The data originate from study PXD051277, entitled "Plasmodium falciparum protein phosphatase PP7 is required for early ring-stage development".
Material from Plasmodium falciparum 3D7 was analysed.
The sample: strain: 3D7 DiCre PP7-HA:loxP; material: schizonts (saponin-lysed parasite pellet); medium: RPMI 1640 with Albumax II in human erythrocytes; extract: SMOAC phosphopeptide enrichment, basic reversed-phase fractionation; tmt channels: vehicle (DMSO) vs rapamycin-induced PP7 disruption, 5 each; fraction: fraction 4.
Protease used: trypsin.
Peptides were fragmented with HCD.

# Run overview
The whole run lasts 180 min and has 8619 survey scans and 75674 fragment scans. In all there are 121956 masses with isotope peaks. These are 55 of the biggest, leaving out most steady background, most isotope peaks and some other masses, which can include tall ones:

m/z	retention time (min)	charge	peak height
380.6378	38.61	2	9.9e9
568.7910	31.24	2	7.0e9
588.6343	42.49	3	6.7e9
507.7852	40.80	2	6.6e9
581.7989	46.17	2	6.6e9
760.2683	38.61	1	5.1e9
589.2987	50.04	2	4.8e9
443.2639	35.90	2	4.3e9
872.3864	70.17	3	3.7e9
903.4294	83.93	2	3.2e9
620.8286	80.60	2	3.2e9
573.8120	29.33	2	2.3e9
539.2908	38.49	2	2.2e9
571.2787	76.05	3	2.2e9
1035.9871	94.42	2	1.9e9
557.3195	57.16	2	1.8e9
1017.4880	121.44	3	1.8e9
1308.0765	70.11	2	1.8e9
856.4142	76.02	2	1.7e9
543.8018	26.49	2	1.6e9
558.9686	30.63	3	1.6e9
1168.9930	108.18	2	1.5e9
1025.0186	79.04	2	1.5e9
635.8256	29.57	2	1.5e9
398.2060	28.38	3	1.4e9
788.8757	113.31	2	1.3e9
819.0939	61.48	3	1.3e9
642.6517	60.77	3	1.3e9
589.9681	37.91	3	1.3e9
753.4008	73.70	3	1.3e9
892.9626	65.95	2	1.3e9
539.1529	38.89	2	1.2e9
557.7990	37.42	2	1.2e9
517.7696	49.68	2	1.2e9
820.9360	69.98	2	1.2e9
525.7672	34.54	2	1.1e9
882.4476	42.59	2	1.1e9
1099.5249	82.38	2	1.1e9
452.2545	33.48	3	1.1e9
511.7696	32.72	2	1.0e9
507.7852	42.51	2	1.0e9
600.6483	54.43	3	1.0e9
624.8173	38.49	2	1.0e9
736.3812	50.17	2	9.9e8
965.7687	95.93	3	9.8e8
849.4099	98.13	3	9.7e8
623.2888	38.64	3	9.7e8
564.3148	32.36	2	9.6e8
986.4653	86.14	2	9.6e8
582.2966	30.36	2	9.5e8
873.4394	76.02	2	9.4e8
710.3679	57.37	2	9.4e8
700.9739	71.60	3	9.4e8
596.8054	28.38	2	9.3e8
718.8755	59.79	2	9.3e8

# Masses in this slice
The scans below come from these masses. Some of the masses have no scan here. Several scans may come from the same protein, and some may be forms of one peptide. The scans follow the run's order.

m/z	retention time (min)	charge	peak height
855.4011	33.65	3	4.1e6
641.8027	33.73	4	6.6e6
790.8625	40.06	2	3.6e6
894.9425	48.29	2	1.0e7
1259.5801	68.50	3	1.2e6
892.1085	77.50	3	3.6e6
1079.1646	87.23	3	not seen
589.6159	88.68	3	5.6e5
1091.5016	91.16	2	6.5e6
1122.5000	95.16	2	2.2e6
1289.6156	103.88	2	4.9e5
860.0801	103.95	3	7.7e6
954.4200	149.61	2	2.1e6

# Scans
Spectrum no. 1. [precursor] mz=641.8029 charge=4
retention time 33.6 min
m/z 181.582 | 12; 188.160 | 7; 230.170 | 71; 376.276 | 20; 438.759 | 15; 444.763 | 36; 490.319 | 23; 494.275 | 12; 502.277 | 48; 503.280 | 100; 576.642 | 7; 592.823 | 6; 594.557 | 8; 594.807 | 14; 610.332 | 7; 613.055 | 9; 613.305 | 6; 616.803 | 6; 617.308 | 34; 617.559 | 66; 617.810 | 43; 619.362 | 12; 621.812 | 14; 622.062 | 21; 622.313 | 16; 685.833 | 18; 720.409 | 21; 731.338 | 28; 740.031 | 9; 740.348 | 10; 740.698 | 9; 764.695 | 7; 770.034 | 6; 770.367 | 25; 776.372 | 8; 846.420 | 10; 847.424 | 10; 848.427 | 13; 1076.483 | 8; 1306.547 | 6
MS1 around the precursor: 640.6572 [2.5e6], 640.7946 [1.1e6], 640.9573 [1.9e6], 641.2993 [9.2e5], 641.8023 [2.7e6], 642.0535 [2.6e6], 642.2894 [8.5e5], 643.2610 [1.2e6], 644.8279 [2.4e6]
Candidate: (tmt)-GK(tmt)EDDC(cam)S(ph)NDERTENK(tmt) - 99%
Protein: Oocyst capsule protein Cap93, putative (PF3D7_1143800, Q8IHS7)
Assigned peaks:
m/z 181.582 | 12 <?>; 188.160 | 7 <?>; 230.170 | 71 <intact tag>; 376.276 | 20 <y1>; 438.759 | 15 <y5²⁺>; 444.763 | 36 <b4²⁺>; 490.319 | 23 <y2>; 494.275 | 12 <y6-H2O²⁺>; 502.277 | 48 <b5²⁺>; 503.280 | 100 <y6²⁺>; 576.642 | 7 <?>; 592.823 | 6 <?>; 594.557 | 8 <?>; 594.807 | 14 <?>; 610.332 | 7 <?>; 613.055 | 9 <?>; 613.305 | 6 <?>; 616.803 | 6 <b7-H3PO4²⁺>; 617.308 | 34 <precursor-H3PO4⁴⁺>; 617.559 | 66 <precursor-H3PO4⁴⁺ M+1>; 617.810 | 43 <y8²⁺>; 619.362 | 12 <y3>; 621.812 | 14 <?>; 622.062 | 21 <?>; 622.313 | 16 <?>; 685.833 | 18 <?>; 720.409 | 21 <y4>; 731.338 | 28 <b9-H3PO4²⁺>; 740.031 | 9 <?>; 740.348 | 10 <?>; 740.698 | 9 <?>; 764.695 | 7 <?>; 770.034 | 6 <?>; 770.367 | 25 <?>; 776.372 | 8 <?>; 846.420 | 10 <?>; 847.424 | 10 <?>; 848.427 | 13 <?>; 1076.483 | 8 <?>; 1306.547 | 6 <?>

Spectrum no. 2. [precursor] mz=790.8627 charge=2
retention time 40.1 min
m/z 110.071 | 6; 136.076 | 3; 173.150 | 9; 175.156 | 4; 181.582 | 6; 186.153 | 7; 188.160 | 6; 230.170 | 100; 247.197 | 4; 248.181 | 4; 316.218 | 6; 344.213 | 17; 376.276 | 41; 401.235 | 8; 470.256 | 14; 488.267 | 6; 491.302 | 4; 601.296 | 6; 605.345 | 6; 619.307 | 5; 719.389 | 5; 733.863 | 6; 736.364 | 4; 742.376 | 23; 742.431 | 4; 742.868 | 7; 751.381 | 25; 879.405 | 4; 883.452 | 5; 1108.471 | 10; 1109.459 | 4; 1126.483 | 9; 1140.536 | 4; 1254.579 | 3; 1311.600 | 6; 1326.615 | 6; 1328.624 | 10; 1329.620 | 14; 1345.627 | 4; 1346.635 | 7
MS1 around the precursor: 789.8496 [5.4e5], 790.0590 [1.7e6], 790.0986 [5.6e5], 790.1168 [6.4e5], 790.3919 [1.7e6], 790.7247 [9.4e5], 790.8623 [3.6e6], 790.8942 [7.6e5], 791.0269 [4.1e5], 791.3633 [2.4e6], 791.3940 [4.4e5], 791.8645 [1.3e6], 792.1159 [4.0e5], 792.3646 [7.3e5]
Candidate: (tmt)-NGSMY(ph)NNDK(tmt) - 90%; alternatively (tmt)-NGS(ph)MYNNDK(tmt) - 10%
Too few site-determining ions to place the modification firmly.
Protein: Merozoite surface protein 6 (PF3D7_1035500, Q8IJ54)
Assigned peaks under the best match:
m/z 110.071 | 6 <?>; 136.076 | 3 <imm Y>; 173.150 | 9 <?>; 175.156 | 4 <?>; 181.582 | 6 <?>; 186.153 | 7 <?>; 188.160 | 6 <?>; 230.170 | 100 <intact tag>; 247.197 | 4 <?>; 248.181 | 4 <?>; 316.218 | 6 <a1>; 344.213 | 17 <b1>; 376.276 | 41 <y1>; 401.235 | 8 <b2>; 470.256 | 14 <b3-H2O>; 488.267 | 6 <b3>; 491.302 | 4 <y2>; 601.296 | 6 <b4-H2O>; 605.345 | 6 <y3>; 619.307 | 5 <b4>; 719.389 | 5 <y4>; 733.863 | 6 <?>; 736.364 | 4 <?>; 742.376 | 23 <?>; 742.431 | 4 <?>; 742.868 | 7 <?>; 751.381 | 25 <?>; 879.405 | 4 <?>; 883.452 | 5 <?>; 1108.471 | 10 <?>; 1109.459 | 4 <?>; 1126.483 | 9 <?>; 1140.536 | 4 <?>; 1254.579 | 3 <?>; 1311.600 | 6 <?>; 1326.615 | 6 <?>; 1328.624 | 10 <?>; 1329.620 | 14 <?>; 1345.627 | 4 <?>; 1346.635 | 7 <?>

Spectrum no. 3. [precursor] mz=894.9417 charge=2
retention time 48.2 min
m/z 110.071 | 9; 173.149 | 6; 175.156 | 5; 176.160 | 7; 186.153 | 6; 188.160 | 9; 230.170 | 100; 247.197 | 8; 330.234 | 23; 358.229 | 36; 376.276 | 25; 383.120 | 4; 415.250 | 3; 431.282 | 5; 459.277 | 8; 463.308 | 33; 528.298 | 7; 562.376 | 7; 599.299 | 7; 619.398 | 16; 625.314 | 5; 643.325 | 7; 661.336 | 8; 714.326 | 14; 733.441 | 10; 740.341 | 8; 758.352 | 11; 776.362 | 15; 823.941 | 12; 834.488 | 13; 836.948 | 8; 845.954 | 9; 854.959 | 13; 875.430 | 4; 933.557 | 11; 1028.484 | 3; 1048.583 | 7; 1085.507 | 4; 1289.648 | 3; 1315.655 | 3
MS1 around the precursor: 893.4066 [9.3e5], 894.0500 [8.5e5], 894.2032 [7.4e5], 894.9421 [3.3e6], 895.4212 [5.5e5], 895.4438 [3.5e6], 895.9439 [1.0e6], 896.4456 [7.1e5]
Candidate: (tmt)-QTS(ph)DDVTNGVSK(tmt) - 90%; alternatively (tmt)-QTSDDVT(ph)NGVSK(tmt) - 10%
Too few site-determining ions to place the modification firmly.
Protein: Oocyst capsule protein Cap93, putative (PF3D7_1143800, Q8IHS7)
Assigned peaks under the best match:
m/z 110.071 | 9 <?>; 173.149 | 6 <?>; 175.156 | 5 <?>; 176.160 | 7 <?>; 186.153 | 6 <?>; 188.160 | 9 <?>; 230.170 | 100 <intact tag>; 247.197 | 8 <?>; 330.234 | 23 <a1>; 358.229 | 36 <b1>; 376.276 | 25 <y1>; 383.120 | 4 <?>; 415.250 | 3 <?>; 431.282 | 5 <a2>; 459.277 | 8 <b2>; 463.308 | 33 <y2>; 528.298 | 7 <b3-H3PO4>; 562.376 | 7 <y3>; 599.299 | 7 <?>; 619.398 | 16 <y4>; 625.314 | 5 <?>; 643.325 | 7 <b4-H3PO4>; 661.336 | 8 <?>; 714.326 | 14 <?>; 733.441 | 10 <y5>; 740.341 | 8 <?>; 758.352 | 11 <b5-H3PO4>; 776.362 | 15 <?>; 823.941 | 12 <?>; 834.488 | 13 <y6>; 836.948 | 8 <?>; 845.954 | 9 <precursor-H3PO4²⁺>; 854.959 | 13 <?>; 875.430 | 4 <?>; 933.557 | 11 <y7>; 1028.484 | 3 <?>; 1048.583 | 7 <y8>; 1085.507 | 4 <?>; 1289.648 | 3 <?>; 1315.655 | 3 <?>

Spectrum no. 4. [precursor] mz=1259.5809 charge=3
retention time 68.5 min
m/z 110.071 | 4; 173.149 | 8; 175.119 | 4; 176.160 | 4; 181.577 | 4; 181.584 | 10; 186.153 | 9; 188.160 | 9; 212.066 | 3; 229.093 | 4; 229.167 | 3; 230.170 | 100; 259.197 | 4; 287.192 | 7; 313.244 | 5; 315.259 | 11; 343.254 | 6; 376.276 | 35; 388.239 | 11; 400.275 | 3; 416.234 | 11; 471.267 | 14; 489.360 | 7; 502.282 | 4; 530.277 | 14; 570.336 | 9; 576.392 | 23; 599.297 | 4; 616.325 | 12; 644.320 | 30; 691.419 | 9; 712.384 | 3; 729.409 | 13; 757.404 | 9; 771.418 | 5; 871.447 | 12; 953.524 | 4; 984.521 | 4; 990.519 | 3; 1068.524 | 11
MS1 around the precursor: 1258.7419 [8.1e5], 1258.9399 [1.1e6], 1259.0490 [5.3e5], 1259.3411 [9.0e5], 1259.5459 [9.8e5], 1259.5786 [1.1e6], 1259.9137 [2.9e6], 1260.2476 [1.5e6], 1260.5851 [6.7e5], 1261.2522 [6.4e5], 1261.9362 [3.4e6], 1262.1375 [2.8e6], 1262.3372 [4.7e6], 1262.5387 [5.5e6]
Candidate: (tmt)-GENNINFS(ph)QK(tmt)EEENDNNNNNNDDSIK(tmt) - 90%
Protein: Uncharacterized protein (PF3D7_0922800, C0H552)
Assigned peaks:
m/z 110.071 | 4 <?>; 173.149 | 8 <?>; 175.119 | 4 <?>; 176.160 | 4 <?>; 181.577 | 4 <?>; 181.584 | 10 <?>; 186.153 | 9 <?>; 188.160 | 9 <?>; 212.066 | 3 <?>; 229.093 | 4 <?>; 229.167 | 3 <?>; 230.170 | 100 <intact tag>; 259.197 | 4 <a1>; 287.192 | 7 <b1>; 313.244 | 5 <?>; 315.259 | 11 <?>; 343.254 | 6 <?>; 376.276 | 35 <y1>; 388.239 | 11 <a2>; 400.275 | 3 <?>; 416.234 | 11 <b2>; 471.267 | 14 <?>; 489.360 | 7 <y2>; 502.282 | 4 <a3>; 530.277 | 14 <b3>; 570.336 | 9 <?>; 576.392 | 23 <y3>; 599.297 | 4 <?>; 616.325 | 12 <a4>; 644.320 | 30 <b4>; 691.419 | 9 <y4>; 712.384 | 3 <?>; 729.409 | 13 <a5>; 757.404 | 9 <b5>; 771.418 | 5 <?>; 871.447 | 12 <b6>; 953.524 | 4 <?>; 984.521 | 4 <?>; 990.519 | 3 <?>; 1068.524 | 11 <?>

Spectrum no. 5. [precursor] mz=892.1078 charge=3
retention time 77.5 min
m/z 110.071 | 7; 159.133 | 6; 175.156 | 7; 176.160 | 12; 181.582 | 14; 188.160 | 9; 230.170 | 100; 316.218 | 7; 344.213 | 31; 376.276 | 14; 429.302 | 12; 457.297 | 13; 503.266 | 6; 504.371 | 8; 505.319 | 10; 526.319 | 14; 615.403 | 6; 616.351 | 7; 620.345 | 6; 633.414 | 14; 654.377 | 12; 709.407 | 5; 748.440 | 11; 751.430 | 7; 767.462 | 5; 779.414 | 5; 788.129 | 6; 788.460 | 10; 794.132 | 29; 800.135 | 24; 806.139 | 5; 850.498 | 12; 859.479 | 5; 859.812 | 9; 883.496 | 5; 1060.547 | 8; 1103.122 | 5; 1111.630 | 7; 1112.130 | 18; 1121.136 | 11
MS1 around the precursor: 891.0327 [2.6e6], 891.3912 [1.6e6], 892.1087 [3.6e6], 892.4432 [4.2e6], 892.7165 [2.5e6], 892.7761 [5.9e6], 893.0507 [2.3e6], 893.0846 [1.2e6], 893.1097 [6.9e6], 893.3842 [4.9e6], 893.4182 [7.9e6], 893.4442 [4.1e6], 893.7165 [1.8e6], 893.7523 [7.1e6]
Candidate: no peptide assigned

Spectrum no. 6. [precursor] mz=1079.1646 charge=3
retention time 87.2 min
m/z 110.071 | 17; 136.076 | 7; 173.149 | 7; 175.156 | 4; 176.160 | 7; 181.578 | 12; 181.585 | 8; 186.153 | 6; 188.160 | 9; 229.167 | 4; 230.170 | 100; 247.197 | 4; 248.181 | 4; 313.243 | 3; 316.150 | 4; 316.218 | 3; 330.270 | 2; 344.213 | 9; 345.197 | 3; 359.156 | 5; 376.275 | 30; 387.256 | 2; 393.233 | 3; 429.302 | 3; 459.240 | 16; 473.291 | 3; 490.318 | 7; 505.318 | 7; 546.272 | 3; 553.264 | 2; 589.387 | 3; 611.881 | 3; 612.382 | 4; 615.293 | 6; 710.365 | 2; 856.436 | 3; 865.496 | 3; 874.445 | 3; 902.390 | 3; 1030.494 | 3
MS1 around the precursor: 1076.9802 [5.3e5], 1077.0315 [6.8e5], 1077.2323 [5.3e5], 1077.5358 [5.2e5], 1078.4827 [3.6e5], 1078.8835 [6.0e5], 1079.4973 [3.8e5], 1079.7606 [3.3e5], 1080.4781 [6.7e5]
Candidate: (tmt)-NDSS(ph)LQYEQNNDT(ph)DK(tmt)FEVNK(tmt) - 45%; alternatively (tmt)-NDSS(ph)LQY(ph)EQNNDTDK(tmt)FEVNK(tmt) - 30%; alternatively (tmt)-NDSSLQY(ph)EQNNDT(ph)DK(tmt)FEVNK(tmt) - 20%
Too few site-determining ions to place the modification firmly.
Protein: Uncharacterized protein (PF3D7_0922800, C0H552)
Assigned peaks under the best match:
m/z 110.071 | 17 <?>; 136.076 | 7 <imm Y>; 173.149 | 7 <?>; 175.156 | 4 <?>; 176.160 | 7 <?>; 181.578 | 12 <?>; 181.585 | 8 <?>; 186.153 | 6 <?>; 188.160 | 9 <?>; 229.167 | 4 <?>; 230.170 | 100 <intact tag>; 247.197 | 4 <?>; 248.181 | 4 <?>; 313.243 | 3 <?>; 316.150 | 4 <?>; 316.218 | 3 <a1>; 330.270 | 2 <?>; 344.213 | 9 <b1>; 345.197 | 3 <?>; 359.156 | 5 <?>; 376.275 | 30 <y1>; 387.256 | 2 <?>; 393.233 | 3 <?>; 429.302 | 3 <?>; 459.240 | 16 <b2>; 473.291 | 3 <y2-NH3>; 490.318 | 7 <y2>; 505.318 | 7 <?>; 546.272 | 3 <b3>; 553.264 | 2 <?>; 589.387 | 3 <y3>; 611.881 | 3 <y6²⁺>; 612.382 | 4 <y6²⁺ M+1>; 615.293 | 6 <b4-H3PO4>; 710.365 | 2 <?>; 856.436 | 3 <b6-H3PO4>; 865.496 | 3 <y5>; 874.445 | 3 <y10²⁺>; 902.390 | 3 <?>; 1030.494 | 3 <?>

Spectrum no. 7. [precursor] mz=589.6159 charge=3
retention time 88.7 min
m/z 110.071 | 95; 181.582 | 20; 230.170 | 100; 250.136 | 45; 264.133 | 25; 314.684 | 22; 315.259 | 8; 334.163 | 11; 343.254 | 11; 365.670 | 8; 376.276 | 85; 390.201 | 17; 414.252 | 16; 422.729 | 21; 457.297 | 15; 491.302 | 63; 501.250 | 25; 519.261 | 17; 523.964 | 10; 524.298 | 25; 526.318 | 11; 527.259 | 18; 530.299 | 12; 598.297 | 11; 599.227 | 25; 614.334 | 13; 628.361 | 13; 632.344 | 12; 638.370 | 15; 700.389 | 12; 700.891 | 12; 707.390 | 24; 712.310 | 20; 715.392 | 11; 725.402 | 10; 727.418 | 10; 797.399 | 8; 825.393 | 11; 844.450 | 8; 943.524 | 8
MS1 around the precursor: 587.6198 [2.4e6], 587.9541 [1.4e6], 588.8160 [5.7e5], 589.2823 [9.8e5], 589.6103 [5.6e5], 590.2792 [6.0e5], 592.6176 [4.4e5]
Candidate: (tmt)-INS(ph)FS(ph)LSHDK(tmt) via the M+1 peak - 95%
Protein: Uncharacterized protein (PF3D7_0922800, C0H552)
Assigned peaks:
m/z 110.071 | 95 <imm H>; 181.582 | 20 <?>; 230.170 | 100 <intact tag>; 250.136 | 45 <?>; 264.133 | 25 <?>; 314.684 | 22 <y3²⁺>; 315.259 | 8 <a1>; 334.163 | 11 <?>; 343.254 | 11 <b1>; 365.670 | 8 <?>; 376.276 | 85 <y1>; 390.201 | 17 <?>; 414.252 | 16 <?>; 422.729 | 21 <?>; 457.297 | 15 <b2>; 491.302 | 63 <y2>; 501.250 | 25 <?>; 519.261 | 17 <?>; 523.964 | 10 <?>; 524.298 | 25 <?>; 526.318 | 11 <b3-H3PO4>; 527.259 | 18 <?>; 530.299 | 12 <?>; 598.297 | 11 <?>; 599.227 | 25 <?>; 614.334 | 13 <?>; 628.361 | 13 <y3>; 632.344 | 12 <?>; 638.370 | 15 <?>; 700.389 | 12 <?>; 700.891 | 12 <?>; 707.390 | 24 <?>; 712.310 | 20 <?>; 715.392 | 11 <y4>; 725.402 | 10 <?>; 727.418 | 10 <?>; 797.399 | 8 <?>; 825.393 | 11 <?>; 844.450 | 8 <?>; 943.524 | 8 <?>

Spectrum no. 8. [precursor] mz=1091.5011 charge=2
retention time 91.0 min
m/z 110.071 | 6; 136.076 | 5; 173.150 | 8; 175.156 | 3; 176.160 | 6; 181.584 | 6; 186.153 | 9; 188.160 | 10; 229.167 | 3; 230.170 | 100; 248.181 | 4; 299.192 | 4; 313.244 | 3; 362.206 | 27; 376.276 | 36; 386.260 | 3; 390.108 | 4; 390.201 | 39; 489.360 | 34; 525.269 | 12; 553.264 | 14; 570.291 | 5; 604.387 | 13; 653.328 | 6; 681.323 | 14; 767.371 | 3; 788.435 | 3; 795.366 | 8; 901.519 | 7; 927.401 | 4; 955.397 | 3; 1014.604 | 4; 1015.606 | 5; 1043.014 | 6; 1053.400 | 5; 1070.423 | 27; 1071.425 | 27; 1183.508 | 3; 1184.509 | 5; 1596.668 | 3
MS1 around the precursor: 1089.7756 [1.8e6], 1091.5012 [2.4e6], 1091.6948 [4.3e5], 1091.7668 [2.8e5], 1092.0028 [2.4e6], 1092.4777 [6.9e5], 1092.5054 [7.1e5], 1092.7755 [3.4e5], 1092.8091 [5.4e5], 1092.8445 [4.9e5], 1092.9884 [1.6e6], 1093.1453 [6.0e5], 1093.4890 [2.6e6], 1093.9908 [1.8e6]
Candidate: (tmt)-C(cam)YQNC(cam)DIIS(ph)DDIK(tmt) - 99%
Protein: Uncharacterized protein (PF3D7_0922800, C0H552)
Assigned peaks:
m/z 110.071 | 6 <?>; 136.076 | 5 <imm Y>; 173.150 | 8 <?>; 175.156 | 3 <?>; 176.160 | 6 <?>; 181.584 | 6 <?>; 186.153 | 9 <?>; 188.160 | 10 <?>; 229.167 | 3 <?>; 230.170 | 100 <intact tag>; 248.181 | 4 <?>; 299.192 | 4 <?>; 313.244 | 3 <?>; 362.206 | 27 <a1>; 376.276 | 36 <y1>; 386.260 | 3 <?>; 390.108 | 4 <internal-NC(cam)D>; 390.201 | 39 <b1>; 489.360 | 34 <y2>; 525.269 | 12 <a2>; 553.264 | 14 <b2>; 570.291 | 5 <?>; 604.387 | 13 <y3>; 653.328 | 6 <a3>; 681.323 | 14 <b3>; 767.371 | 3 <a4>; 788.435 | 3 <y5-H3PO4>; 795.366 | 8 <b4>; 901.519 | 7 <y6-H3PO4>; 927.401 | 4 <a5>; 955.397 | 3 <b5>; 1014.604 | 4 <y7-H3PO4>; 1015.606 | 5 <y7-H3PO4 M+1>; 1043.014 | 6 <?>; 1053.400 | 5 <b6-NH3>; 1070.423 | 27 <b6>; 1071.425 | 27 <b6 M+1>; 1183.508 | 3 <b7>; 1184.509 | 5 <?>; 1596.668 | 3 <?>

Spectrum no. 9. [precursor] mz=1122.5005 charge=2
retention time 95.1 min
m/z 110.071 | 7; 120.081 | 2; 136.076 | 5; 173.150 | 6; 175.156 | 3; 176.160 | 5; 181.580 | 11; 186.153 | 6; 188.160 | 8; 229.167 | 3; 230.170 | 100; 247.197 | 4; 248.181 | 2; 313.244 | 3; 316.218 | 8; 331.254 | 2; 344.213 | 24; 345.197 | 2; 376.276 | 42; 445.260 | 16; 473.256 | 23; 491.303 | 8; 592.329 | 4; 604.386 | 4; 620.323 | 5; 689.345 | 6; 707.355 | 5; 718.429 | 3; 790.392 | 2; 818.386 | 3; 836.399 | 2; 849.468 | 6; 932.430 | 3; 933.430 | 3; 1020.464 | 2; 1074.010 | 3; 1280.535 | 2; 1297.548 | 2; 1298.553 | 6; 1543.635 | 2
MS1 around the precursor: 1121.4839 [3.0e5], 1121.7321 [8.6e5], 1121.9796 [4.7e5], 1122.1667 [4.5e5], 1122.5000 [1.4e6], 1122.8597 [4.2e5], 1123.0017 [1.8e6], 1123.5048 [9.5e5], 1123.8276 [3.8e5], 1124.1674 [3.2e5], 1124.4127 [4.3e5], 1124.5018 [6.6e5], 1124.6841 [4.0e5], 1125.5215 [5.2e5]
Candidate: (tmt)-NEFSENS(ph)YDMNIDK(tmt) - 90%; alternatively (tmt)-NEFSENSY(ph)DMNIDK(tmt) - 5%
Too few site-determining ions to place the modification firmly.
Protein: Uncharacterized protein (PF3D7_0922800, C0H552)
Assigned peaks under the best match:
m/z 110.071 | 7 <?>; 120.081 | 2 <imm F>; 136.076 | 5 <imm Y>; 173.150 | 6 <?>; 175.156 | 3 <?>; 176.160 | 5 <?>; 181.580 | 11 <?>; 186.153 | 6 <?>; 188.160 | 8 <?>; 229.167 | 3 <?>; 230.170 | 100 <intact tag>; 247.197 | 4 <?>; 248.181 | 2 <?>; 313.244 | 3 <?>; 316.218 | 8 <a1>; 331.254 | 2 <?>; 344.213 | 24 <b1>; 345.197 | 2 <?>; 376.276 | 42 <y1>; 445.260 | 16 <a2>; 473.256 | 23 <b2>; 491.303 | 8 <y2>; 592.329 | 4 <a3>; 604.386 | 4 <y3>; 620.323 | 5 <b3>; 689.345 | 6 <b4-H2O>; 707.355 | 5 <b4>; 718.429 | 3 <y4>; 790.392 | 2 <?>; 818.386 | 3 <b5-H2O>; 836.399 | 2 <b5>; 849.468 | 6 <y5>; 932.430 | 3 <b6-H2O>; 933.430 | 3 <b6-H2O M+1>; 1020.464 | 2 <?>; 1074.010 | 3 <?>; 1280.535 | 2 <?>; 1297.548 | 2 <b9-H3PO4>; 1298.553 | 6 <?>; 1543.635 | 2 <?>

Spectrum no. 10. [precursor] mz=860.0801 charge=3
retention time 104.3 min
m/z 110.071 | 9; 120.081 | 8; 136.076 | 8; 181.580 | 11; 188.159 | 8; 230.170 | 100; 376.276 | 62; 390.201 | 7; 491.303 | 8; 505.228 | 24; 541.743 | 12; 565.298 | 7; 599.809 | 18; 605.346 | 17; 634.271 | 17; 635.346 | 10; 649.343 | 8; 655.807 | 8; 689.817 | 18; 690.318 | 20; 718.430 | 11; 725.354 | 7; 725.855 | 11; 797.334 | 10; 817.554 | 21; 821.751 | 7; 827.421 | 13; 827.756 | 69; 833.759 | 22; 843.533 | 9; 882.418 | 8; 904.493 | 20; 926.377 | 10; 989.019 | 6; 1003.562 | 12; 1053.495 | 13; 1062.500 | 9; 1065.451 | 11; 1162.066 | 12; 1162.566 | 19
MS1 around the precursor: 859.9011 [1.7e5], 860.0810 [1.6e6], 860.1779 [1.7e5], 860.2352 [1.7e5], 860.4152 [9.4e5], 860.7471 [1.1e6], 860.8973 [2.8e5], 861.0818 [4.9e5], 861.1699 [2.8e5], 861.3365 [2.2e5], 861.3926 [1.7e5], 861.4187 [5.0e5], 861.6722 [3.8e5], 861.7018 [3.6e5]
Candidate: (tmt)-C(cam)DEYERINS(ph)VVGEINDK(tmt) - 99%
Protein: Uncharacterized protein (PF3D7_0922800, C0H552)
Assigned peaks:
m/z 110.071 | 9 <?>; 120.081 | 8 <?>; 136.076 | 8 <imm Y>; 181.580 | 11 <?>; 188.159 | 8 <?>; 230.170 | 100 <intact tag>; 376.276 | 62 <y1>; 390.201 | 7 <b1>; 491.303 | 8 <y2>; 505.228 | 24 <b2>; 541.743 | 12 <b6²⁺>; 565.298 | 7 <?>; 599.809 | 18 <?>; 605.346 | 17 <y3>; 634.271 | 17 <b3>; 635.346 | 10 <?>; 649.343 | 8 <?>; 655.807 | 8 <?>; 689.817 | 18 <b9-H3PO4²⁺>; 690.318 | 20 <b9-H3PO4²⁺ M+1>; 718.430 | 11 <y4>; 725.354 | 7 <?>; 725.855 | 11 <?>; 797.334 | 10 <b4>; 817.554 | 21 <?>; 821.751 | 7 <?>; 827.421 | 13 <precursor-H3PO4³⁺>; 827.756 | 69 <?>; 833.759 | 22 <?>; 843.533 | 9 <?>; 882.418 | 8 <?>; 904.493 | 20 <y6>; 926.377 | 10 <b5>; 989.019 | 6 <?>; 1003.562 | 12 <y7>; 1053.495 | 13 <?>; 1062.500 | 9 <?>; 1065.451 | 11 <b6-NH3>; 1162.066 | 12 <?>; 1162.566 | 19 <?>

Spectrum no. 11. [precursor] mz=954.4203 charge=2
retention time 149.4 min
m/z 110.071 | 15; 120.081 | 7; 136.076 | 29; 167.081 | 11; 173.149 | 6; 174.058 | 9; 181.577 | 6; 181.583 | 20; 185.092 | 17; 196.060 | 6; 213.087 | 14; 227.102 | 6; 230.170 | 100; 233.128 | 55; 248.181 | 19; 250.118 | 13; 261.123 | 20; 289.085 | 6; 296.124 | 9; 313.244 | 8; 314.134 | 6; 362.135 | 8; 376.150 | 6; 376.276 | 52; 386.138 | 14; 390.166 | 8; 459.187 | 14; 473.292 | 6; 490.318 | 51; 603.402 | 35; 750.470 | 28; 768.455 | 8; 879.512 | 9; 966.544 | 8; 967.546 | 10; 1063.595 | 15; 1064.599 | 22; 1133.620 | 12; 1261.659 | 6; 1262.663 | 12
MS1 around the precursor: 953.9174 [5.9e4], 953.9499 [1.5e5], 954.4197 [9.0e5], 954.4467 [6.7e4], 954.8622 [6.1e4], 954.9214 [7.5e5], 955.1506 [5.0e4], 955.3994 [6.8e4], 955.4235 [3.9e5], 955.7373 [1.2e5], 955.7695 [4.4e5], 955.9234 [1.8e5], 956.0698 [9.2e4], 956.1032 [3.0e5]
Candidate: (ac)-MDPYES(ph)PSEFLNK(tmt) - 98%
Protein: Uncharacterized protein (PF3D7_1339700, A0A5K1K969)
Assigned peaks:
m/z 110.071 | 15 <?>; 120.081 | 7 <imm F>; 136.076 | 29 <imm Y>; 167.081 | 11 <?>; 173.149 | 6 <?>; 174.058 | 9 <b1>; 181.577 | 6 <?>; 181.583 | 20 <?>; 185.092 | 17 <?>; 196.060 | 6 <?>; 213.087 | 14 <?>; 227.102 | 6 <?>; 230.170 | 100 <intact tag>; 233.128 | 55 <?>; 248.181 | 19 <?>; 250.118 | 13 <?>; 261.123 | 20 <?>; 289.085 | 6 <b2>; 296.124 | 9 <internal-PSE-H2O>; 313.244 | 8 <?>; 314.134 | 6 <internal-PSE>; 362.135 | 8 <?>; 376.150 | 6 <internal-DPY>; 376.276 | 52 <y1>; 386.138 | 14 <b3>; 390.166 | 8 <internal-PYE>; 459.187 | 14 <?>; 473.292 | 6 <y2-NH3>; 490.318 | 51 <y2>; 603.402 | 35 <y3>; 750.470 | 28 <y4>; 768.455 | 8 <?>; 879.512 | 9 <y5>; 966.544 | 8 <y6>; 967.546 | 10 <?>; 1063.595 | 15 <y7>; 1064.599 | 22 <?>; 1133.620 | 12 <?>; 1261.659 | 6 <y9-H3PO4>; 1262.663 | 12 <?>

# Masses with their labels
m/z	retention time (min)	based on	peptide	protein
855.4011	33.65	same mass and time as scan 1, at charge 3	(tmt)-GK(tmt)EDDC(cam)S(ph)NDERTENK(tmt)	Oocyst capsule protein Cap93, putative (Q8IHS7)
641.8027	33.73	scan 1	(tmt)-GK(tmt)EDDC(cam)S(ph)NDERTENK(tmt)	Oocyst capsule protein Cap93, putative (Q8IHS7)
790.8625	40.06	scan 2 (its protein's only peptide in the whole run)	(tmt)-NGSMY(ph)NNDK(tmt) (site uncertain)	Merozoite surface protein 6 (Q8IJ54) (rests on one peptide)
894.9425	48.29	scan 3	(tmt)-QTS(ph)DDVTNGVSK(tmt) (site uncertain)	Oocyst capsule protein Cap93, putative (Q8IHS7)
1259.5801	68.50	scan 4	(tmt)-GENNINFS(ph)QK(tmt)EEENDNNNNNNDDSIK(tmt)	Uncharacterized protein (C0H552)
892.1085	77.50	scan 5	not assigned	-
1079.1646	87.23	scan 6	(tmt)-NDSS(ph)LQYEQNNDT(ph)DK(tmt)FEVNK(tmt) (site uncertain)	Uncharacterized protein (C0H552)
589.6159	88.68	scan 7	(tmt)-INS(ph)FS(ph)LSHDK(tmt) via the M+1 peak	Uncharacterized protein (C0H552)
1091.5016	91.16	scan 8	(tmt)-C(cam)YQNC(cam)DIIS(ph)DDIK(tmt)	Uncharacterized protein (C0H552)
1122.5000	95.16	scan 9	(tmt)-NEFSENS(ph)YDMNIDK(tmt) (site uncertain)	Uncharacterized protein (C0H552)
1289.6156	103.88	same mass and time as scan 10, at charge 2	(tmt)-C(cam)DEYERINS(ph)VVGEINDK(tmt)	Uncharacterized protein (C0H552)
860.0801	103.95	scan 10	(tmt)-C(cam)DEYERINS(ph)VVGEINDK(tmt)	Uncharacterized protein (C0H552)
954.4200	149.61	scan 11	(ac)-MDPYES(ph)PSEFLNK(tmt)	Uncharacterized protein (A0A5K1K969)

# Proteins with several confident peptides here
- Scans 1 and 3: 2 peptides of Oocyst capsule protein Cap93, putative (PF3D7_1143800, Q8IHS7). These scans cover residues 9-20 and 84-98 of its 899 residues.
- Scans 4, 6, 7, 8, 9 and 10: 6 peptides of Uncharacterized protein (PF3D7_0922800, C0H552). These scans cover residues 200-229, 901-914, 1006-1018, 2316-2332 and 3433-3458 of its 4255 residues.